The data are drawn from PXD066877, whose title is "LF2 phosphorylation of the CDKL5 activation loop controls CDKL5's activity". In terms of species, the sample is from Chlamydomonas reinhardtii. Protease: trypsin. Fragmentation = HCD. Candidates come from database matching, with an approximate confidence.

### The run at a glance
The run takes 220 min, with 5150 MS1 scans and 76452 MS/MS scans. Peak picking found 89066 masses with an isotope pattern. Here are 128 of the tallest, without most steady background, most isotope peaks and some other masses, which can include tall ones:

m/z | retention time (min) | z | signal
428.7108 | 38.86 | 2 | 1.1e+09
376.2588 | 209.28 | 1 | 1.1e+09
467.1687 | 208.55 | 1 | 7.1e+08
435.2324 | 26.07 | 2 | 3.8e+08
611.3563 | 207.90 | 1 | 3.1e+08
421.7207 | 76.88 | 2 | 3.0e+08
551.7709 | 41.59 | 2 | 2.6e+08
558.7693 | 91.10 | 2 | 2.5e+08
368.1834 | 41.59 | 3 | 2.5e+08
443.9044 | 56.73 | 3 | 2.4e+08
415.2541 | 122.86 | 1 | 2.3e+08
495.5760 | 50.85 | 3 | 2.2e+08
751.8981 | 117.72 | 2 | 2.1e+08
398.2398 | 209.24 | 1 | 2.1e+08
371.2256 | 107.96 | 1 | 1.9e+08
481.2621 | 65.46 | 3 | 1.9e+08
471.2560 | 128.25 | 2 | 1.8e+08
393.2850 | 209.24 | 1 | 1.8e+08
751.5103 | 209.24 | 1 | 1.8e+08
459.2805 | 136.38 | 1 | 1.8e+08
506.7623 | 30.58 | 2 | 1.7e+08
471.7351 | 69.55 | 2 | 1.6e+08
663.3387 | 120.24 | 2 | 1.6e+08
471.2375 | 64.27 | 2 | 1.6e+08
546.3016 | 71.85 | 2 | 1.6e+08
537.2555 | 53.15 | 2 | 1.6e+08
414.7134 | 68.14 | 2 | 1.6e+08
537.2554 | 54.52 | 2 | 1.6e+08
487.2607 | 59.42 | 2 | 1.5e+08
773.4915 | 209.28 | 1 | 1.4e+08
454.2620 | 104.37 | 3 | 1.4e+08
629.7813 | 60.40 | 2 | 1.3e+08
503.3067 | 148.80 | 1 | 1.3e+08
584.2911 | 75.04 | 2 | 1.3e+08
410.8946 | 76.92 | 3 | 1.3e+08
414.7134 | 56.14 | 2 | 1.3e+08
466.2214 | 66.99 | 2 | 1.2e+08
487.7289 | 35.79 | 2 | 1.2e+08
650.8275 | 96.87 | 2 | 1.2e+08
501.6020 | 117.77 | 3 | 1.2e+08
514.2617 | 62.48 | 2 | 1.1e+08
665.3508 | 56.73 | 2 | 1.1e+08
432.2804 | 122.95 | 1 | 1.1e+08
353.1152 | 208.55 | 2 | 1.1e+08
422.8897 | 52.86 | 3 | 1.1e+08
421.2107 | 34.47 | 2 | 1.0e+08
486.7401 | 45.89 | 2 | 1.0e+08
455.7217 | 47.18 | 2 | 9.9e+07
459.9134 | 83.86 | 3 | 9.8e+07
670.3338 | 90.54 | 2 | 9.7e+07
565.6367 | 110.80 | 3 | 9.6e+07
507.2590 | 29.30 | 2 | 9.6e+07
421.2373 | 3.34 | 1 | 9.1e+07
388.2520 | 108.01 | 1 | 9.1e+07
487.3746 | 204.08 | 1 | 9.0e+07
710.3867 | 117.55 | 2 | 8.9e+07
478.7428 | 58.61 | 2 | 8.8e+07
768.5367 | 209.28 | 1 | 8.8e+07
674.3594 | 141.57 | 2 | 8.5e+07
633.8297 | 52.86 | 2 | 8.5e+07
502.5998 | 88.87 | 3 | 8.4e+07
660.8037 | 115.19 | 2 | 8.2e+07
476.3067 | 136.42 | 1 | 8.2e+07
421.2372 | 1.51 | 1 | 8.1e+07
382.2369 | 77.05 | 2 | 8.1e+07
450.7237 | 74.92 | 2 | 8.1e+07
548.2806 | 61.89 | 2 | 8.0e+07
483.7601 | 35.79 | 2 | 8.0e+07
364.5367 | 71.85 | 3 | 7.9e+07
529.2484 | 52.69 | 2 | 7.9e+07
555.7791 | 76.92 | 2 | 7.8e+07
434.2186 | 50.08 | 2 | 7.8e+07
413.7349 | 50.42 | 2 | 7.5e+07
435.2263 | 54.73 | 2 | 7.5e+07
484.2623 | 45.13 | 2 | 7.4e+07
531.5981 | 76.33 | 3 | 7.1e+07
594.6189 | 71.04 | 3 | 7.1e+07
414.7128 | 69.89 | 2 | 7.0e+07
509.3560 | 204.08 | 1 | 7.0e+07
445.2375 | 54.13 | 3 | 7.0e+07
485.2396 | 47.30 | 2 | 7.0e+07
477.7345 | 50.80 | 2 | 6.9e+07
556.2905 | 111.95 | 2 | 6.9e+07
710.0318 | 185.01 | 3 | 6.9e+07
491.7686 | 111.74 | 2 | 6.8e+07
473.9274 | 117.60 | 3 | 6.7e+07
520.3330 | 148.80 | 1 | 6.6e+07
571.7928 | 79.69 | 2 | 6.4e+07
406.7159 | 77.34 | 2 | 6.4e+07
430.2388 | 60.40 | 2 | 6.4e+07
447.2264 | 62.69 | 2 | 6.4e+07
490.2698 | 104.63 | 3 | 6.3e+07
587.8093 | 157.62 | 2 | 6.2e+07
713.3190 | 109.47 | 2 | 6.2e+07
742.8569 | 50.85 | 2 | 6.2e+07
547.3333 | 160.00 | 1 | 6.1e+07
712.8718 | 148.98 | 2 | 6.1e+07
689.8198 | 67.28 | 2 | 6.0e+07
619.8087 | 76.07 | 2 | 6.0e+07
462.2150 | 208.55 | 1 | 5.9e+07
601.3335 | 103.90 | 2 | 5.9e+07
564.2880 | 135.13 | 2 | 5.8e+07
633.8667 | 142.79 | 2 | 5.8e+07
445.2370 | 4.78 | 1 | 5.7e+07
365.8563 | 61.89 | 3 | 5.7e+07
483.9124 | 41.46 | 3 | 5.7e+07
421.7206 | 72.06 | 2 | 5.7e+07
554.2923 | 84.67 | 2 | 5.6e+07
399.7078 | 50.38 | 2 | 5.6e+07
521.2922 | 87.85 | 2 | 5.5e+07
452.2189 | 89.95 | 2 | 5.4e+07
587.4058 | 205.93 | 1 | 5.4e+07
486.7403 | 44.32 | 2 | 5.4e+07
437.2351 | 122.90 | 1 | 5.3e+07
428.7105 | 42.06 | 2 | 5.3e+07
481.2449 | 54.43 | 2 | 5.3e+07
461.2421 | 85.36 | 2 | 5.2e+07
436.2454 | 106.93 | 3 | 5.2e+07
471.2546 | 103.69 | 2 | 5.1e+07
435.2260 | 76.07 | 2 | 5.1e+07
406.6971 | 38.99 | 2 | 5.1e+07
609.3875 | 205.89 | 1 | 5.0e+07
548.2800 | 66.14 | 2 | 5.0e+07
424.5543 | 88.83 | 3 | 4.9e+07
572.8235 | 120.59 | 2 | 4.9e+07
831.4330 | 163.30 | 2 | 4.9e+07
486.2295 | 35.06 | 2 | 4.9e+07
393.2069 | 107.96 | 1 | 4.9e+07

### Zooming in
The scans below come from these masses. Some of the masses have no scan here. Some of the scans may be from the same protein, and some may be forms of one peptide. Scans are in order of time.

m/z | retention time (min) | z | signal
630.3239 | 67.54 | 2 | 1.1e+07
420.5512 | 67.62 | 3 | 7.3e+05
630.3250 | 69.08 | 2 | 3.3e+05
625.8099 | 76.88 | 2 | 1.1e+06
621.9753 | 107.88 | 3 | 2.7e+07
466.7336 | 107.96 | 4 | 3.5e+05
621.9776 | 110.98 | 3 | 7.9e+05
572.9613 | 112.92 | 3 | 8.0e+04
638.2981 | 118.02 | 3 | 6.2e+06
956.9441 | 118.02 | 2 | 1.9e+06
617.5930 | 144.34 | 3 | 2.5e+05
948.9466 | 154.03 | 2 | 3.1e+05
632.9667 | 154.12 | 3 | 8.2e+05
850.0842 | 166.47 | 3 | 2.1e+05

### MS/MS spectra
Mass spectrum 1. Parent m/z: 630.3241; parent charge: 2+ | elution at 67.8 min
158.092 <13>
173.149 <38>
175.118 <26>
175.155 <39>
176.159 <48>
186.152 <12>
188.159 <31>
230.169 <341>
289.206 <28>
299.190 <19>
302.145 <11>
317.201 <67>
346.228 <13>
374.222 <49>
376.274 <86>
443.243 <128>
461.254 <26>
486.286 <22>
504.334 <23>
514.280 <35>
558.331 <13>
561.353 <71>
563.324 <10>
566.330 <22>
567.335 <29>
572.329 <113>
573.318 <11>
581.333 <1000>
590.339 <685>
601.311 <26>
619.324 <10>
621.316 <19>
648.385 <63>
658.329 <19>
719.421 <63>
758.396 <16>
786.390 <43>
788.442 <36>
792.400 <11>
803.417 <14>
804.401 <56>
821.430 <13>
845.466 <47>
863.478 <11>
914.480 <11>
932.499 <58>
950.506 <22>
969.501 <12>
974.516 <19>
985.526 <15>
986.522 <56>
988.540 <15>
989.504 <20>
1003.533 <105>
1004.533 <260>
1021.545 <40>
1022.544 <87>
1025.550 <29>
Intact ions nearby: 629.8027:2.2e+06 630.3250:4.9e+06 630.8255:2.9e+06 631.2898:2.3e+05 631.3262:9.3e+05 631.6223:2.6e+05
Putative peptide: [TMT6plex]-SGS[Phospho]ASGQK[TMT6plex]
Assignment confidence: firm
Explained peaks:
376.274 → y1+ +K[TMT6plex]
504.334 → y2+ +Q
561.353 → y3+ +G
648.385 → y4+ +S
719.421 → y5+ +A
317.201 → b1+ +[TMT6plex]-S
374.222 → b2+ +G
788.442 → y6-H3PO4+
845.466 → y7-H3PO4+
443.243 → b3-H3PO4+
514.280 → b4-H3PO4+
601.311 → b5-H3PO4+
658.329 → b6-H3PO4+
786.390 → b7-H3PO4+
289.206 → a1+
346.228 → a2+
581.333 → p-H3PO4++
621.316 → p-H2O++
230.169 → tag ion

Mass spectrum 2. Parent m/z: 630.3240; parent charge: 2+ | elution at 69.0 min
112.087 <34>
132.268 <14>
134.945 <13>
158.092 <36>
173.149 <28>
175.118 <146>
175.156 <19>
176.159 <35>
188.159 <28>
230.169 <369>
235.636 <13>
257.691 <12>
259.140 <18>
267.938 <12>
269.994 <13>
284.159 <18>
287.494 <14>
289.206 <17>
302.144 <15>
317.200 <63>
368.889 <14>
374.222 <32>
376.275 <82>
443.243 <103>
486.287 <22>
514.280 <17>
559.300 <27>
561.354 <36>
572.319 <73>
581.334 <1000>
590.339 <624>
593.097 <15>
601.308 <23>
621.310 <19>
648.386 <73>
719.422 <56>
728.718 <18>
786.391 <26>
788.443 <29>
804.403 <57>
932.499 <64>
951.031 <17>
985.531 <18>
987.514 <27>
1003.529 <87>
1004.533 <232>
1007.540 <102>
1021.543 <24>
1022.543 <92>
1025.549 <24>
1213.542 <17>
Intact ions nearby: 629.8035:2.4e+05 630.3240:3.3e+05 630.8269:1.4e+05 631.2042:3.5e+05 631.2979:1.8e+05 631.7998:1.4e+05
Same precursor as scan 1. Shared peaks include scan 1's b1+, b2+, y1+, y3+, y4+ and y5+.
Putative peptide: [TMT6plex]-SGS[Phospho]ASGQK[TMT6plex]
Assignment confidence: firm
Explained peaks:
376.275 → y1+ +K[TMT6plex]
561.354 → y3+ +GQ
648.386 → y4+ +S
719.422 → y5+ +A
317.200 → b1+ +[TMT6plex]-S
374.222 → b2+ +G
788.443 → y6-H3PO4+
443.243 → b3-H3PO4+
514.280 → b4-H3PO4+
601.308 → b5-H3PO4+
786.391 → b7-H3PO4+
289.206 → a1+
581.334 → p-H3PO4++
230.169 → tag ion

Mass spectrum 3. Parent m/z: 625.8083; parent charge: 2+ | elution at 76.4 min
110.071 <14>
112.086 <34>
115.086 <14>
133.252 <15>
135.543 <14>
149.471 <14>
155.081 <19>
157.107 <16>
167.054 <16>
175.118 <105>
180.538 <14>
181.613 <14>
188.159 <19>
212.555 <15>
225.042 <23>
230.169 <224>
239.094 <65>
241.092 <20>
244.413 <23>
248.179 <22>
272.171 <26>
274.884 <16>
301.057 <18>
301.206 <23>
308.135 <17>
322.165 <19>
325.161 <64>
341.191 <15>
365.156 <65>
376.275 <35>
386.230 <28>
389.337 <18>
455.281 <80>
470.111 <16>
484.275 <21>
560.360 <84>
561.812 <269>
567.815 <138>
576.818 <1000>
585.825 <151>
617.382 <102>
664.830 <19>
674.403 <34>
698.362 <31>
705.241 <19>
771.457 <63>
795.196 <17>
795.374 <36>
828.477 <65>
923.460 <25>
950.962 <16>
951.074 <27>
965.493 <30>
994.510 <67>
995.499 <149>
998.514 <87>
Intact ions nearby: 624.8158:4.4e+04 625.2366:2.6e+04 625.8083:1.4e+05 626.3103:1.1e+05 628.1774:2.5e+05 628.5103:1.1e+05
Putative peptide: [Acetyl]-S[Phospho]GRGPGGPSK[TMT6plex]
Assignment confidence: firm
Explained peaks:
376.275 → y1+ +K[TMT6plex]
560.360 → y3+ +PS
617.382 → y4+ +G
674.403 → y5+ +G
771.457 → y6+ +P
386.230 → y6++
828.477 → y7+ +G
484.275 → y8-NH3++
325.161 → b3-H3PO4+
576.818 → p-H3PO4++
155.081 → internal GP
112.086 → immonium R-NH3
230.169 → tag ion

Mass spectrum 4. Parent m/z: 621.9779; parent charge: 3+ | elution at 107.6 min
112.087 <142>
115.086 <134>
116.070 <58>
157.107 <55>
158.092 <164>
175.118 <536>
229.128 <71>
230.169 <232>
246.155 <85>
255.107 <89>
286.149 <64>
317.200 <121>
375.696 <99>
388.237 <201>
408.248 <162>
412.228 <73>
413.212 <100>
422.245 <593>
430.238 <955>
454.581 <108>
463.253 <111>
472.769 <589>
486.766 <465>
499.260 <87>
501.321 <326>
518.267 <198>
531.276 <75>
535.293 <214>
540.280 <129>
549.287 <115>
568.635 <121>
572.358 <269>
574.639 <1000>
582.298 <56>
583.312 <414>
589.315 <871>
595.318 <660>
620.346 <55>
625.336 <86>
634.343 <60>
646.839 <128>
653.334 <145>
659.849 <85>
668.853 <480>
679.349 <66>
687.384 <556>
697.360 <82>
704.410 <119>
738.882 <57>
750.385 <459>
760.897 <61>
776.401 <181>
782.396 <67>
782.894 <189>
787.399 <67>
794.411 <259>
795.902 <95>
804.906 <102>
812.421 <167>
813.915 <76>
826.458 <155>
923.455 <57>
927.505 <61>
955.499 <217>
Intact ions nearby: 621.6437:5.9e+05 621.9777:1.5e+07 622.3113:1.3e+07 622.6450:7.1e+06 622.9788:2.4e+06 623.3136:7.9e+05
Putative peptide: [TMT6plex]-SALADREPPTS[Phospho]PSAR
Assignment confidence: firm
Explained peaks:
175.118 → y1+ +R
246.155 → y2+ +A
430.238 → y4+ +PS
317.200 → b1+ +[TMT6plex]-S
388.237 → b2+ +A
501.321 → b3+ +L
572.358 → b4+ +A
687.384 → b5+ +D
422.245 → b6++ +R
486.766 → b7++ +E
535.293 → b8++ +P
634.343 → b10++ +PT
157.107 → y1-H2O+
158.092 → y1-NH3+
229.128 → y2-NH3+
412.228 → y4-H2O+
413.212 → y4-NH3+
499.260 → y5-H3PO4+
697.360 → y7-H3PO4+
794.411 → y8-H3PO4+
923.455 → y9-H3PO4+
540.280 → y10-H3PO4++
826.458 → b6-NH3+
955.499 → b7-NH3+
625.336 → b10-H2O++
668.853 → b11-H3PO4++
760.897 → b13-H3PO4++
589.315 → p-H3PO4+++
286.149 → internal RE
112.087 → immonium R-NH3
230.169 → tag ion

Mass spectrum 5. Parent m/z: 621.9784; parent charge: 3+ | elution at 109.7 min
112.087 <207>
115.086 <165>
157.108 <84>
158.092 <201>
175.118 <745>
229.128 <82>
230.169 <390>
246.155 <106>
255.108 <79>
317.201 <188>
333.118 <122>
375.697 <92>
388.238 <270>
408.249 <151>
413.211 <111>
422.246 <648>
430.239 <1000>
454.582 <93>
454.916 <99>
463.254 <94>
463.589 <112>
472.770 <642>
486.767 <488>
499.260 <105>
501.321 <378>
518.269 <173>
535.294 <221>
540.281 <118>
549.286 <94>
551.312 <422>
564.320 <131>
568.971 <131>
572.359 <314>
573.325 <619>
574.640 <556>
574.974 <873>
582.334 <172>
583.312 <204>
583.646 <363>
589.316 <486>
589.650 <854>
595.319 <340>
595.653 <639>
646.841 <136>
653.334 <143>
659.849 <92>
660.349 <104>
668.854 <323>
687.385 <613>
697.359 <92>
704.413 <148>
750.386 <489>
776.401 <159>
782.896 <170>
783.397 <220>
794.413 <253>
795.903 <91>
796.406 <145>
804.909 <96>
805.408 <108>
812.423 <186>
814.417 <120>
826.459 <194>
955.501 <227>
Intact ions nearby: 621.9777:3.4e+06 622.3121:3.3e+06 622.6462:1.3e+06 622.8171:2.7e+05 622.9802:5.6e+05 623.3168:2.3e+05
Same precursor as scan 4, but 2 min later. Recurring here: that scan's b4+, b5+, b6++, b7++, b8++, y1+, y2+ and y4+.
Putative peptide: [TMT6plex]-SALADREPPTS[Phospho]PSAR
Assignment confidence: good
Explained peaks:
175.118 → y1+ +R
246.155 → y2+ +A
430.239 → y4+ +PS
317.201 → b1+ +[TMT6plex]-S
388.238 → b2+ +A
501.321 → b3+ +L
572.359 → b4+ +A
687.385 → b5+ +D
422.246 → b6++ +R
486.767 → b7++ +E
535.294 → b8++ +P
157.108 → y1-H2O+
158.092 → y1-NH3+
229.128 → y2-NH3+
413.211 → y4-NH3+
499.260 → y5-H3PO4+
697.359 → y7-H3PO4+
794.413 → y8-H3PO4+
540.281 → y10-H3PO4++
826.459 → b6-NH3+
955.501 → b7-NH3+
668.854 → b11-H3PO4++
796.406 → b14-H3PO4++
589.316 → p-H3PO4+++
112.087 → immonium R-NH3
230.169 → tag ion
589.650 → p-H3PO4+++ 13C

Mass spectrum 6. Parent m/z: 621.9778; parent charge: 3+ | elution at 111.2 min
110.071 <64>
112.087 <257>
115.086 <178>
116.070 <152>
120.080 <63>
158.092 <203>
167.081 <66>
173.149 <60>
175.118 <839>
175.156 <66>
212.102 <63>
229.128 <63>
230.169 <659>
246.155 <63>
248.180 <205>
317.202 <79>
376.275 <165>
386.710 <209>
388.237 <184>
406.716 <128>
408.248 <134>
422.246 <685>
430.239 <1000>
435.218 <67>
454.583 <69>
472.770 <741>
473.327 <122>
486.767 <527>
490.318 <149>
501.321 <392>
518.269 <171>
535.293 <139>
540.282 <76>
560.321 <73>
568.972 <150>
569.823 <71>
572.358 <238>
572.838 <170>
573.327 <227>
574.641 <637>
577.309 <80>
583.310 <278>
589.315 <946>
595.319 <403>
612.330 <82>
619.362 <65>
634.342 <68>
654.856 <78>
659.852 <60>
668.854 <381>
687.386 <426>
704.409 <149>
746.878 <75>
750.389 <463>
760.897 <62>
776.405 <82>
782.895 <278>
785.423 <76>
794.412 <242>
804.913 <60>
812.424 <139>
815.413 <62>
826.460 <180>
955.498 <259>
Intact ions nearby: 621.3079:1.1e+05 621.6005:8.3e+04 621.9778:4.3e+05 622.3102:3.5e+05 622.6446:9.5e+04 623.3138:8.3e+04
The same precursor as scan 4, but 4 min later. The peaks in common include that scan's b5+, b6++, b7++, b8++, b10++, y1+, y2+ and y4+.
Putative peptide: [TMT6plex]-SALADREPPTS[Phospho]PSAR
Assignment confidence: firm
Explained peaks:
175.118 → y1+ +R
246.155 → y2+ +A
430.239 → y4+ +PS
317.202 → b1+ +[TMT6plex]-S
388.237 → b2+ +A
501.321 → b3+ +L
572.358 → b4+ +A
687.386 → b5+ +D
422.246 → b6++ +R
486.767 → b7++ +E
535.293 → b8++ +P
634.342 → b10++ +PT
158.092 → y1-NH3+
229.128 → y2-NH3+
794.412 → y8-H3PO4+
540.282 → y10-H3PO4++
826.460 → b6-NH3+
955.498 → b7-NH3+
668.854 → b11-H3PO4++
760.897 → b13-H3PO4++
473.327 → a3+
589.315 → p-H3PO4+++
112.087 → immonium R-NH3
230.169 → tag ion

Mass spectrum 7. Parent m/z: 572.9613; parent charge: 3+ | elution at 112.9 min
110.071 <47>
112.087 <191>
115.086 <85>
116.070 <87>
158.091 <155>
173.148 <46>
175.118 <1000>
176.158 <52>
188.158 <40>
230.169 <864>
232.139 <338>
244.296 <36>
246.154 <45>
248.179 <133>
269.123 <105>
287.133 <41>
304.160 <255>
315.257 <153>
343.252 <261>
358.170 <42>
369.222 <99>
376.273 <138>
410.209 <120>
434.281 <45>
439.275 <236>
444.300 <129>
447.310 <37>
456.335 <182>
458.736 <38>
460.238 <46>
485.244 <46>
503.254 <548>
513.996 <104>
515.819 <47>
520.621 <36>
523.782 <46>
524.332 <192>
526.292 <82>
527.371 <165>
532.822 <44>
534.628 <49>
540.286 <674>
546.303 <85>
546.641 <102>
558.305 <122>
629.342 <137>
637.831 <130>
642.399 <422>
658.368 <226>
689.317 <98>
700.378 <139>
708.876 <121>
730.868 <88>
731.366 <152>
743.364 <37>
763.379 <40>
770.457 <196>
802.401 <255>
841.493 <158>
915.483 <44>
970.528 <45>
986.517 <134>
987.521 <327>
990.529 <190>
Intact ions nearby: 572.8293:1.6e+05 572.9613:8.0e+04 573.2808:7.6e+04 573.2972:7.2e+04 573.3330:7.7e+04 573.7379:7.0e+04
Putative peptide: unknown
Part of the spectrum fits: [TMT6plex]-ILADQAER, charge 2, m/z 572.83; its peaks: y1+ 175.118, y2+ 304.160, b2+ 456.335, y4+ 503.254, b4+ 642.399, y6+ 689.317, b5+ 770.457, y7+ 802.401, b6+ 841.493

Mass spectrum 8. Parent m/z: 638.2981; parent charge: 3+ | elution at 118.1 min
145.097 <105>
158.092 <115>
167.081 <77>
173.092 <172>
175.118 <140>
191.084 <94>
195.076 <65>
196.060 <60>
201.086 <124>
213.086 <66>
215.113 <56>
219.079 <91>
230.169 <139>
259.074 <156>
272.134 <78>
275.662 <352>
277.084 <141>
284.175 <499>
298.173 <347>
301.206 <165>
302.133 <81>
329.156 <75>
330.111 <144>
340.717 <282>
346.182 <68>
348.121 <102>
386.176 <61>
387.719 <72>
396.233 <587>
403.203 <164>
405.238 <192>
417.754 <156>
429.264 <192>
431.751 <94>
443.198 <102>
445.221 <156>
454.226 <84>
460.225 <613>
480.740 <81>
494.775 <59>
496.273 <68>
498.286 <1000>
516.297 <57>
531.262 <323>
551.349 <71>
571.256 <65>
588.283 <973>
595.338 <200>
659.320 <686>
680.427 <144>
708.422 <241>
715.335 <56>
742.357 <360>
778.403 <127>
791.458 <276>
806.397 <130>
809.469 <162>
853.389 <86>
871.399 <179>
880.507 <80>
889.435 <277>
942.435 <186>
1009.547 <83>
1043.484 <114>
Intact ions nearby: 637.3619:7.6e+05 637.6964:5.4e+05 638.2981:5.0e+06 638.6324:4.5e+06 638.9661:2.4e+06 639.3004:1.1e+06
Putative peptide: [TMT6plex]-AQS[Phospho]PLTAEM[Oxidation]AGAGGGGGR
Assignment confidence: firm
Explained peaks:
175.118 → y1+ +R
346.182 → y4+ +GGG
403.203 → y5+ +G
460.225 → y6+ +G
531.262 → y7+ +A
588.283 → y8+ +G
659.320 → y9+ +A
301.206 → b1+ +[TMT6plex]-A
429.264 → b2+ +Q
806.397 → b5+ +S[Phospho]PL
158.092 → y1-NH3+
215.113 → y2-NH3+
272.134 → y3-NH3+
329.156 → y4-NH3+
386.176 → y5-NH3+
443.198 → y6-NH3+
571.256 → y8-NH3+
742.357 → y10-CH4SO+
871.399 → y11-CH4SO+
942.435 → y12-CH4SO+
1043.484 → y13-CH4SO+
498.286 → b3-H3PO4+
595.338 → b4-H3PO4+
708.422 → b5-H3PO4+
809.469 → b6-H3PO4+
889.435 → b6-H2O+
880.507 → b7-H3PO4+
1009.547 → b8-H3PO4+
778.403 → a5+
145.097 → internal TA-CO
173.092 → internal TA
191.084 → internal M[Oxidation]A-CO
201.086 → internal AE
219.079 → internal M[Oxidation]A
259.074 → internal EM[Oxidation]-H2O
277.084 → internal EM[Oxidation]
302.133 → internal TAE
330.111 → internal AEM[Oxidation]-H2O
348.121 → internal AEM[Oxidation]
230.169 → tag ion

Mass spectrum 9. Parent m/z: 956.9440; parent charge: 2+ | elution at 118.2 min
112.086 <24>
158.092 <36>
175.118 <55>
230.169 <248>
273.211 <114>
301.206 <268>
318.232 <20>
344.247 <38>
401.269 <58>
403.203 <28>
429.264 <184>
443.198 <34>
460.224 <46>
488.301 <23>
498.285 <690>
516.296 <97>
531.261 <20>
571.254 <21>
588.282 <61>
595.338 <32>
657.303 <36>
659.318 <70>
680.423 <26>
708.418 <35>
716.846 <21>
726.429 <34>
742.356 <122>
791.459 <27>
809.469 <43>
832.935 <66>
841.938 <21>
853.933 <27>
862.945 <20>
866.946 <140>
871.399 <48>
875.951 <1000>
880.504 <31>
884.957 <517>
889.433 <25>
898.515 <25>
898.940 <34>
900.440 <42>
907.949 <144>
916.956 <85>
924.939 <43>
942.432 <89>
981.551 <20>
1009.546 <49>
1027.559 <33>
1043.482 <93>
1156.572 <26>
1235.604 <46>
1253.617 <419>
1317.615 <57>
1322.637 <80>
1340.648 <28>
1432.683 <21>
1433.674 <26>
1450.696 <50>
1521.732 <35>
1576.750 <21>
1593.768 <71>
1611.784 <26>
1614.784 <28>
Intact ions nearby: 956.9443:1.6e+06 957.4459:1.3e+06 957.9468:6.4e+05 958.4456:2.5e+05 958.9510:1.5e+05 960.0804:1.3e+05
The same neutral mass as scan 8, at another charge and at about the same time. Shared peaks include that scan's b1+, b2+, y1+, y5+, y6+, y7+, y8+ and y9+.
Putative peptide: [TMT6plex]-AQS[Phospho]PLTAEM[Oxidation]AGAGGGGGR
Assignment confidence: good
Explained peaks:
175.118 → y1+ +R
403.203 → y5+
460.224 → y6+ +G
531.261 → y7+ +A
588.282 → y8+ +G
659.318 → y9+ +A
1317.615 → y15+
301.206 → b1+ +[TMT6plex]-A
429.264 → b2+ +Q
158.092 → y1-NH3+
443.198 → y6-NH3+
571.254 → y8-NH3+
742.356 → y10-CH4SO+
871.399 → y11-CH4SO+
942.432 → y12-CH4SO+
1043.482 → y13-CH4SO+
1253.617 → y15-CH4SO+
498.285 → b3-H3PO4+
595.338 → b4-H3PO4+
708.418 → b5-H3PO4+
809.469 → b6-H3PO4+
889.433 → b6-H2O+
880.504 → b7-H3PO4+
1009.546 → b8-H3PO4+
1156.572 → b9-H3PO4+
273.211 → a1+
401.269 → a2+
907.949 → p-H3PO4++
924.939 → p-CH4SO++
112.086 → immonium R-NH3
230.169 → tag ion

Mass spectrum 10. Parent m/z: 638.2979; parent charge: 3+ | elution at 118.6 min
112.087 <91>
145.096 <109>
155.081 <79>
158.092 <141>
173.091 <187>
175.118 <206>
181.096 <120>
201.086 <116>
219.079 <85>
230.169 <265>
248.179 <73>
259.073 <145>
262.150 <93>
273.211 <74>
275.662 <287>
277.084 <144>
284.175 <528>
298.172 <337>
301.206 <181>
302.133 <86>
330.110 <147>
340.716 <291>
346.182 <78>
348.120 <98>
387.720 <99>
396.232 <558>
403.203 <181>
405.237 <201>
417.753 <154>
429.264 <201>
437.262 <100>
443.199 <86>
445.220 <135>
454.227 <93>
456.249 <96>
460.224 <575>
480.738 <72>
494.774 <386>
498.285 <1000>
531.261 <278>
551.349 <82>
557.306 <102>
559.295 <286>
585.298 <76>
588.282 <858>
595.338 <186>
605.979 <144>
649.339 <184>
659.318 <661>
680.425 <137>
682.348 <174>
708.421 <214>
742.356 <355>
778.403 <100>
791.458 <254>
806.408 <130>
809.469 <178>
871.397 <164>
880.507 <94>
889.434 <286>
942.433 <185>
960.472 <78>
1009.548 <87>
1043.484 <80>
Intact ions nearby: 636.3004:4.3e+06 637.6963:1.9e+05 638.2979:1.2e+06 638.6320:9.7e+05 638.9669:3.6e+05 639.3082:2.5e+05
Same precursor as scan 8. Shared peaks include scan 8's b2+, y1+, y4+, y5+, y6+, y7+, y8+ and y9+.
Putative peptide: [TMT6plex]-AQS[Phospho]PLTAEM[Oxidation]AGAGGGGGR
Assignment confidence: firm
Explained peaks:
175.118 → y1+ +R
346.182 → y4+ +GGG
403.203 → y5+ +G
460.224 → y6+ +G
531.261 → y7+ +A
588.282 → y8+ +G
659.318 → y9+ +A
301.206 → b1+ +[TMT6plex]-A
429.264 → b2+ +Q
158.092 → y1-NH3+
443.199 → y6-NH3+
742.356 → y10-CH4SO+
871.397 → y11-CH4SO+
942.433 → y12-CH4SO+
1043.484 → y13-CH4SO+
498.285 → b3-H3PO4+
595.338 → b4-H3PO4+
708.421 → b5-H3PO4+
809.469 → b6-H3PO4+
889.434 → b6-H2O+
880.507 → b7-H3PO4+
960.472 → b7-H2O+
1009.548 → b8-H3PO4+
273.211 → a1+
145.096 → internal TA-CO
155.081 → internal TA-H2O
173.091 → internal TA
201.086 → internal AE
219.079 → internal M[Oxidation]A
259.073 → internal EM[Oxidation]-H2O
277.084 → internal EM[Oxidation]
302.133 → internal TAE
330.110 → internal AEM[Oxidation]-H2O
348.120 → internal AEM[Oxidation]
112.087 → immonium R-NH3
230.169 → tag ion

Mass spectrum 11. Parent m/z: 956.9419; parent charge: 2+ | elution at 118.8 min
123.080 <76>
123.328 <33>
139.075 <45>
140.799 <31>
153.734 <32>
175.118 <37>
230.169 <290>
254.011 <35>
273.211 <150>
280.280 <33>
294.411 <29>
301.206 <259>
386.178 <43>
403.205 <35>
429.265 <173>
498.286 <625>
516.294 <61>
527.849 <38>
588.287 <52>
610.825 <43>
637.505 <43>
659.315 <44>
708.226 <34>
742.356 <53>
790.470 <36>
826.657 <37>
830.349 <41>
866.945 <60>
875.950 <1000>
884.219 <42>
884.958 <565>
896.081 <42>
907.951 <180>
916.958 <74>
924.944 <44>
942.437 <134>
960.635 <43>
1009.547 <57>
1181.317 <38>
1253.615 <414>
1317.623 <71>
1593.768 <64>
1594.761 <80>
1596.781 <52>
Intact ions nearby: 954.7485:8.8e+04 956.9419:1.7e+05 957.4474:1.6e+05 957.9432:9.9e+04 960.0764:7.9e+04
Same neutral mass as scan 10, at another charge and at about the same time. The peaks in common include that scan's b1+, b2+, y1+, y5+, y8+ and y9+.
Putative peptide: [TMT6plex]-AQS[Phospho]PLTAEM[Oxidation]AGAGGGGGR
Assignment confidence: good
Explained peaks:
175.118 → y1+ +R
403.205 → y5+
588.287 → y8+ +GAG
659.315 → y9+ +A
1317.623 → y15+
301.206 → b1+ +[TMT6plex]-A
429.265 → b2+ +Q
386.178 → y5-NH3+
742.356 → y10-CH4SO+
942.437 → y12-CH4SO+
1253.615 → y15-CH4SO+
498.286 → b3-H3PO4+
1009.547 → b8-H3PO4+
273.211 → a1+
907.951 → p-H3PO4++
924.944 → p-CH4SO++
230.169 → tag ion

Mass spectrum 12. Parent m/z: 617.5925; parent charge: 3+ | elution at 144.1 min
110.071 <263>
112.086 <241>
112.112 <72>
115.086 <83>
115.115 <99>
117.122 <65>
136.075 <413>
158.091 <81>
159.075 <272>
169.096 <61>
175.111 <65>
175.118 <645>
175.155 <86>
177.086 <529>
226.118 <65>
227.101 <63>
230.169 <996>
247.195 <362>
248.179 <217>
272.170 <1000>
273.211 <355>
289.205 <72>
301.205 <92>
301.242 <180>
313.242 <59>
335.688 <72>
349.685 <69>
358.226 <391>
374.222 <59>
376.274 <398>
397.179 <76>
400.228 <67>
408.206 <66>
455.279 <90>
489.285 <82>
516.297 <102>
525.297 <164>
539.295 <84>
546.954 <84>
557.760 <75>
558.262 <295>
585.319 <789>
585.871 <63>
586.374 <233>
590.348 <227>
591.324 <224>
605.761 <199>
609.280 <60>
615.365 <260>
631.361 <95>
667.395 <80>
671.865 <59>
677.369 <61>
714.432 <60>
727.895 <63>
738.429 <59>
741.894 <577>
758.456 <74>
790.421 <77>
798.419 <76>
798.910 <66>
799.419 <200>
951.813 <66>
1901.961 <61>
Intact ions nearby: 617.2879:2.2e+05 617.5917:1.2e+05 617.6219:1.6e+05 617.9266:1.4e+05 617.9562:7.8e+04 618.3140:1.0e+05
Putative peptide: no reliable match

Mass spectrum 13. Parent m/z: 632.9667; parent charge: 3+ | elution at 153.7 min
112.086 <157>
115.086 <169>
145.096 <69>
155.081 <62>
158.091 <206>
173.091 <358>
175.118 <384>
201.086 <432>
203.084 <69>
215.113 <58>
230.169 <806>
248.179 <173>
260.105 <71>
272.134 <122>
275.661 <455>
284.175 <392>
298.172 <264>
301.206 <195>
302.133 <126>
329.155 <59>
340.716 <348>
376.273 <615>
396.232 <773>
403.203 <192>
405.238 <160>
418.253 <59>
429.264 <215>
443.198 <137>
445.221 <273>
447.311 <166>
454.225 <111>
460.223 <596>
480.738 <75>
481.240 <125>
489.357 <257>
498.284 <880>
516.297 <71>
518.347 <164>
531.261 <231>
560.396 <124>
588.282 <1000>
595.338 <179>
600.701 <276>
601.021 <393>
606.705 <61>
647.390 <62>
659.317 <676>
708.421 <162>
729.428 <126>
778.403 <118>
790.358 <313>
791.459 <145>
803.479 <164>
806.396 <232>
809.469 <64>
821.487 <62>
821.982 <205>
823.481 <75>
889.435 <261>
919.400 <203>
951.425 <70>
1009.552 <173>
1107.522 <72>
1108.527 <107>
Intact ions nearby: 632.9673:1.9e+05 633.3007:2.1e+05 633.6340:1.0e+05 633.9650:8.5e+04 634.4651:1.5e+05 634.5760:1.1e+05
Against scan 11, this peptide measures about 15.99 Da lighter. Shared peaks include scan 11's b1+, b2+, y1+, y5+, y8+ and y9+.
Putative peptide: [TMT6plex]-AQS[Phospho]PLTAEMAGAGGGGGR
Assignment confidence: firm
Explained peaks:
175.118 → y1+ +R
403.203 → y5+
460.223 → y6+ +G
531.261 → y7+ +A
588.282 → y8+ +G
659.317 → y9+ +A
790.358 → y10+ +M
919.400 → y11+ +E
301.206 → b1+ +[TMT6plex]-A
429.264 → b2+ +Q
806.396 → b5+ +S[Phospho]PL
1107.522 → b8+ +TAE
158.091 → y1-NH3+
215.113 → y2-NH3+
272.134 → y3-NH3+
329.155 → y4-NH3+
443.198 → y6-NH3+
498.284 → b3-H3PO4+
595.338 → b4-H3PO4+
708.421 → b5-H3PO4+
809.469 → b6-H3PO4+
889.435 → b6-H2O+
1009.552 → b8-H3PO4+
778.403 → a5+
145.096 → internal TA-CO
155.081 → internal TA-H2O
173.091 → internal TA
201.086 → internal AE
203.084 → internal MA
260.105 → internal MAG
302.133 → internal TAE
112.086 → immonium R-NH3
230.169 → tag ion

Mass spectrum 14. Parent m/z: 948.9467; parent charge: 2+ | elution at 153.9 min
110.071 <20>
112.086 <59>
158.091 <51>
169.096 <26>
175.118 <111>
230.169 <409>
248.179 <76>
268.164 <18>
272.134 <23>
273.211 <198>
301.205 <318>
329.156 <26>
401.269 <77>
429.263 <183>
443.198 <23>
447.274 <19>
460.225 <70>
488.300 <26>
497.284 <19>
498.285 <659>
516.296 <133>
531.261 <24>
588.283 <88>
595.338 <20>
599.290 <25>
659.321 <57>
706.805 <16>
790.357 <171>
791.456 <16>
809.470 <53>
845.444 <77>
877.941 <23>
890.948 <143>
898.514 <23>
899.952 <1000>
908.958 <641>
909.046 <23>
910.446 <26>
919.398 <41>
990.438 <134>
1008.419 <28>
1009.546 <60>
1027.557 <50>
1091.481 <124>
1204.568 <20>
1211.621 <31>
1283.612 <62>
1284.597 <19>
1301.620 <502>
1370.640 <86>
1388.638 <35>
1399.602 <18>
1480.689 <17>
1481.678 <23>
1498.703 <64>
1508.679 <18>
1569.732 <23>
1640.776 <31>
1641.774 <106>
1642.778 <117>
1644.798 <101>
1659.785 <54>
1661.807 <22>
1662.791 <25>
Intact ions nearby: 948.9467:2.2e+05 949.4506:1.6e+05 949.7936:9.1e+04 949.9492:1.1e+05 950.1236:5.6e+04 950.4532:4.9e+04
Same neutral mass as scan 13, at another charge and at about the same time. Recurring here: that scan's b2+, y1+, y6+, y7+, y8+, y9+, y10+ and y11+.
Putative peptide: [TMT6plex]-AQS[Phospho]PLTAEMAGAGGGGGR
Assignment confidence: firm
Explained peaks:
175.118 → y1+ +R
460.225 → y6+
531.261 → y7+ +A
588.283 → y8+ +G
659.321 → y9+ +A
790.357 → y10+ +M
919.398 → y11+ +E
990.438 → y12+ +A
1091.481 → y13+ +T
1204.568 → y14+ +L
1301.620 → y15+ +P
301.205 → b1+ +[TMT6plex]-A
429.263 → b2+ +Q
158.091 → y1-NH3+
272.134 → y3-NH3+
329.156 → y4-NH3+
443.198 → y6-NH3+
1283.612 → y15-H2O+
1284.597 → y15-NH3+
1370.640 → y16-H3PO4+
1498.703 → y17-H3PO4+
498.285 → b3-H3PO4+
595.338 → b4-H3PO4+
809.470 → b6-H3PO4+
1009.546 → b8-H3PO4+
1211.621 → b10-H3PO4+
273.211 → a1+
401.269 → a2+
899.952 → p-H3PO4++
112.086 → immonium R-NH3
230.169 → tag ion

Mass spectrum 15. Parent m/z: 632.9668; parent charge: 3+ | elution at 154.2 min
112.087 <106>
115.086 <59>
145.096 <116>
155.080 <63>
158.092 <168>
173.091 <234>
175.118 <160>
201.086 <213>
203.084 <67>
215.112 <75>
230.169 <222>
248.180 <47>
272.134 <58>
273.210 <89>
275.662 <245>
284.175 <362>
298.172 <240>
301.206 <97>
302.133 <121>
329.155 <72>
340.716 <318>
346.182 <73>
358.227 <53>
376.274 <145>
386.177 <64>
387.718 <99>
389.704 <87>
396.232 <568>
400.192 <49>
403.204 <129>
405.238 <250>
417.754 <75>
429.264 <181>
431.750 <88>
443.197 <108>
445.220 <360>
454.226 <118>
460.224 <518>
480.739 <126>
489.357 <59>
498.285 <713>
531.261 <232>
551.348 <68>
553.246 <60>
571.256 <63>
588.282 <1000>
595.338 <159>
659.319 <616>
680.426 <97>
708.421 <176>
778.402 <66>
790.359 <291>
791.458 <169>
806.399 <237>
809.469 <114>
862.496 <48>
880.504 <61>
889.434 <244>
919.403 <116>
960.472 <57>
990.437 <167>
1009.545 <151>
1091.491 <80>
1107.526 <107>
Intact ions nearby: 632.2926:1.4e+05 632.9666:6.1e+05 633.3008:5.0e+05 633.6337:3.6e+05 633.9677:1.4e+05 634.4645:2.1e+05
Same neutral mass as scan 14, at another charge and at about the same time. The peaks in common include that scan's y6+, y7+, y8+, y9+, y10+, y11+, y12+ and y13+.
Putative peptide: [TMT6plex]-AQS[Phospho]PLTAEMAGAGGGGGR
Assignment confidence: firm
Explained peaks:
175.118 → y1+ +R
346.182 → y4+ +GGG
403.204 → y5+ +G
460.224 → y6+ +G
531.261 → y7+ +A
588.282 → y8+ +G
659.319 → y9+ +A
790.359 → y10+ +M
919.403 → y11+ +E
990.437 → y12+ +A
1091.491 → y13+ +T
301.206 → b1+ +[TMT6plex]-A
429.264 → b2+ +Q
806.399 → b5+ +S[Phospho]PL
1107.526 → b8+ +TAE
158.092 → y1-NH3+
215.112 → y2-NH3+
272.134 → y3-NH3+
329.155 → y4-NH3+
386.177 → y5-NH3+
443.197 → y6-NH3+
571.256 → y8-NH3+
498.285 → b3-H3PO4+
595.338 → b4-H3PO4+
708.421 → b5-H3PO4+
809.469 → b6-H3PO4+
889.434 → b6-H2O+
880.504 → b7-H3PO4+
960.472 → b7-H2O+
1009.545 → b8-H3PO4+
273.210 → a1+
778.402 → a5+
145.096 → internal TA-CO
155.080 → internal TA-H2O
173.091 → internal TA
201.086 → internal AE
203.084 → internal MA
302.133 → internal TAE
112.087 → immonium R-NH3
230.169 → tag ion

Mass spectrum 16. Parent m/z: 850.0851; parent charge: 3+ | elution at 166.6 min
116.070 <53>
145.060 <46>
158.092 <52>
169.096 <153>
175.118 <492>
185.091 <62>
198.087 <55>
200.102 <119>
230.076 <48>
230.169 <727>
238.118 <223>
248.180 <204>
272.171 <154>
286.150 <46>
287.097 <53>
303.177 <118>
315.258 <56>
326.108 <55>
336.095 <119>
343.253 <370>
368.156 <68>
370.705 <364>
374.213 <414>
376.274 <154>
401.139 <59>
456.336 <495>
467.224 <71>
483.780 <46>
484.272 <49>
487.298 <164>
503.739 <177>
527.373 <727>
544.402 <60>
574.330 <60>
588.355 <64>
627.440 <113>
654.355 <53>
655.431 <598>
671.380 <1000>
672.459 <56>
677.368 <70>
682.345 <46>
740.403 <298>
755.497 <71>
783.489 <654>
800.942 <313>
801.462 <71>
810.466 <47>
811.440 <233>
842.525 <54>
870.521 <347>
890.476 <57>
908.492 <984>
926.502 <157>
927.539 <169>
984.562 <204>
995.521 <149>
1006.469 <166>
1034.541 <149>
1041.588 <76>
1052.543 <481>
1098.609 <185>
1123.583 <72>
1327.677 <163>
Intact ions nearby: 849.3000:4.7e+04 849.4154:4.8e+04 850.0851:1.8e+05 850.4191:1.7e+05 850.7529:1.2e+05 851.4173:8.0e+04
Putative peptide: [TMT6plex]-LLAQQSGGGGNDAGSPAS[Phospho]PSLAQR
Assignment confidence: firm
Explained peaks:
175.118 → y1+ +R
303.177 → y2+ +Q
374.213 → y3+ +A
487.298 → y4+ +L
574.330 → y5+ +S
671.380 → y6+ +P
1006.469 → y9+ +PAS[Phospho]
503.739 → y9++
343.253 → b1+ +[TMT6plex]-L
456.336 → b2+ +L
527.373 → b3+ +A
655.431 → b4+ +Q
783.489 → b5+ +Q
870.521 → b6+ +S
927.539 → b7+ +G
984.562 → b8+ +G
1041.588 → b9+ +G
1098.609 → b10+ +G
1327.677 → b12+ +ND
158.092 → y1-NH3+
286.150 → y2-NH3+
654.355 → y6-NH3+
740.403 → y7-H3PO4+
370.705 → y7-H3PO4++
811.440 → y8-H3PO4+
908.492 → y9-H3PO4+
995.521 → y10-H3PO4+
1052.543 → y11-H3PO4+
1123.583 → y12-H3PO4+
315.258 → a1+
627.440 → a4+
755.497 → a5+
842.525 → a6+
145.060 → internal SG
169.096 → internal PA
185.091 → internal SP
200.102 → internal AQ
230.076 → internal ND
287.097 → internal GND
336.095 → internal PAS[Phospho]
230.169 → tag ion

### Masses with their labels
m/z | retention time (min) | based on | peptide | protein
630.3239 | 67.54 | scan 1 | [TMT6plex]-SGS[Phospho]ASGQK[TMT6plex] | EF-hand domain-containing protein (A0A2K3CQ62)
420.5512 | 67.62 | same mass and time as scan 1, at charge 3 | [TMT6plex]-SGS[Phospho]ASGQK[TMT6plex] | EF-hand domain-containing protein (A0A2K3CQ62)
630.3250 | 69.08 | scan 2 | [TMT6plex]-SGS[Phospho]ASGQK[TMT6plex] | EF-hand domain-containing protein (A0A2K3CQ62)
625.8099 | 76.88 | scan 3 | [Acetyl]-S[Phospho]GRGPGGPSK[TMT6plex] | EF-hand domain-containing protein (A0A2K3CQ62)
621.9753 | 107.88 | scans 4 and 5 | [TMT6plex]-SALADREPPTS[Phospho]PSAR | Cilia- and flagella-associated protein 69 ARM repeats domain-containing protein (A0A2K3DWV9)
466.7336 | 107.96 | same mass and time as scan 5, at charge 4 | [TMT6plex]-SALADREPPTS[Phospho]PSAR | Cilia- and flagella-associated protein 69 ARM repeats domain-containing protein (A0A2K3DWV9)
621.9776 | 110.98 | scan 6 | [TMT6plex]-SALADREPPTS[Phospho]PSAR | Cilia- and flagella-associated protein 69 ARM repeats domain-containing protein (A0A2K3DWV9)
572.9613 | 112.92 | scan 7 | unlabelled | -
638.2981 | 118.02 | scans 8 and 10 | [TMT6plex]-AQS[Phospho]PLTAEM[Oxidation]AGAGGGGGR | EF-hand domain-containing protein (A0A2K3CQ62)
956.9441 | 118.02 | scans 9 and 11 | [TMT6plex]-AQS[Phospho]PLTAEM[Oxidation]AGAGGGGGR | EF-hand domain-containing protein (A0A2K3CQ62)
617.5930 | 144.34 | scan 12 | unlabelled | -
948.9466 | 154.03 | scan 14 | [TMT6plex]-AQS[Phospho]PLTAEMAGAGGGGGR | EF-hand domain-containing protein (A0A2K3CQ62)
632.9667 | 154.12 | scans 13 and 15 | [TMT6plex]-AQS[Phospho]PLTAEMAGAGGGGGR | EF-hand domain-containing protein (A0A2K3CQ62)
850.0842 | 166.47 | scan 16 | [TMT6plex]-LLAQQSGGGGNDAGSPAS[Phospho]PSLAQR | EF-hand domain-containing protein (A0A2K3CQ62)

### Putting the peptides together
- Scans 1, 2, 3, 8, 9, 10, 11, 13, 14, 15 and 16: 4 peptides of EF-hand domain-containing protein (CHLRE_17g718900v5, A0A2K3CQ62). These scans cover residues 2-11, 388-395, 1056-1079 and 1103-1120 of its 1155 residues.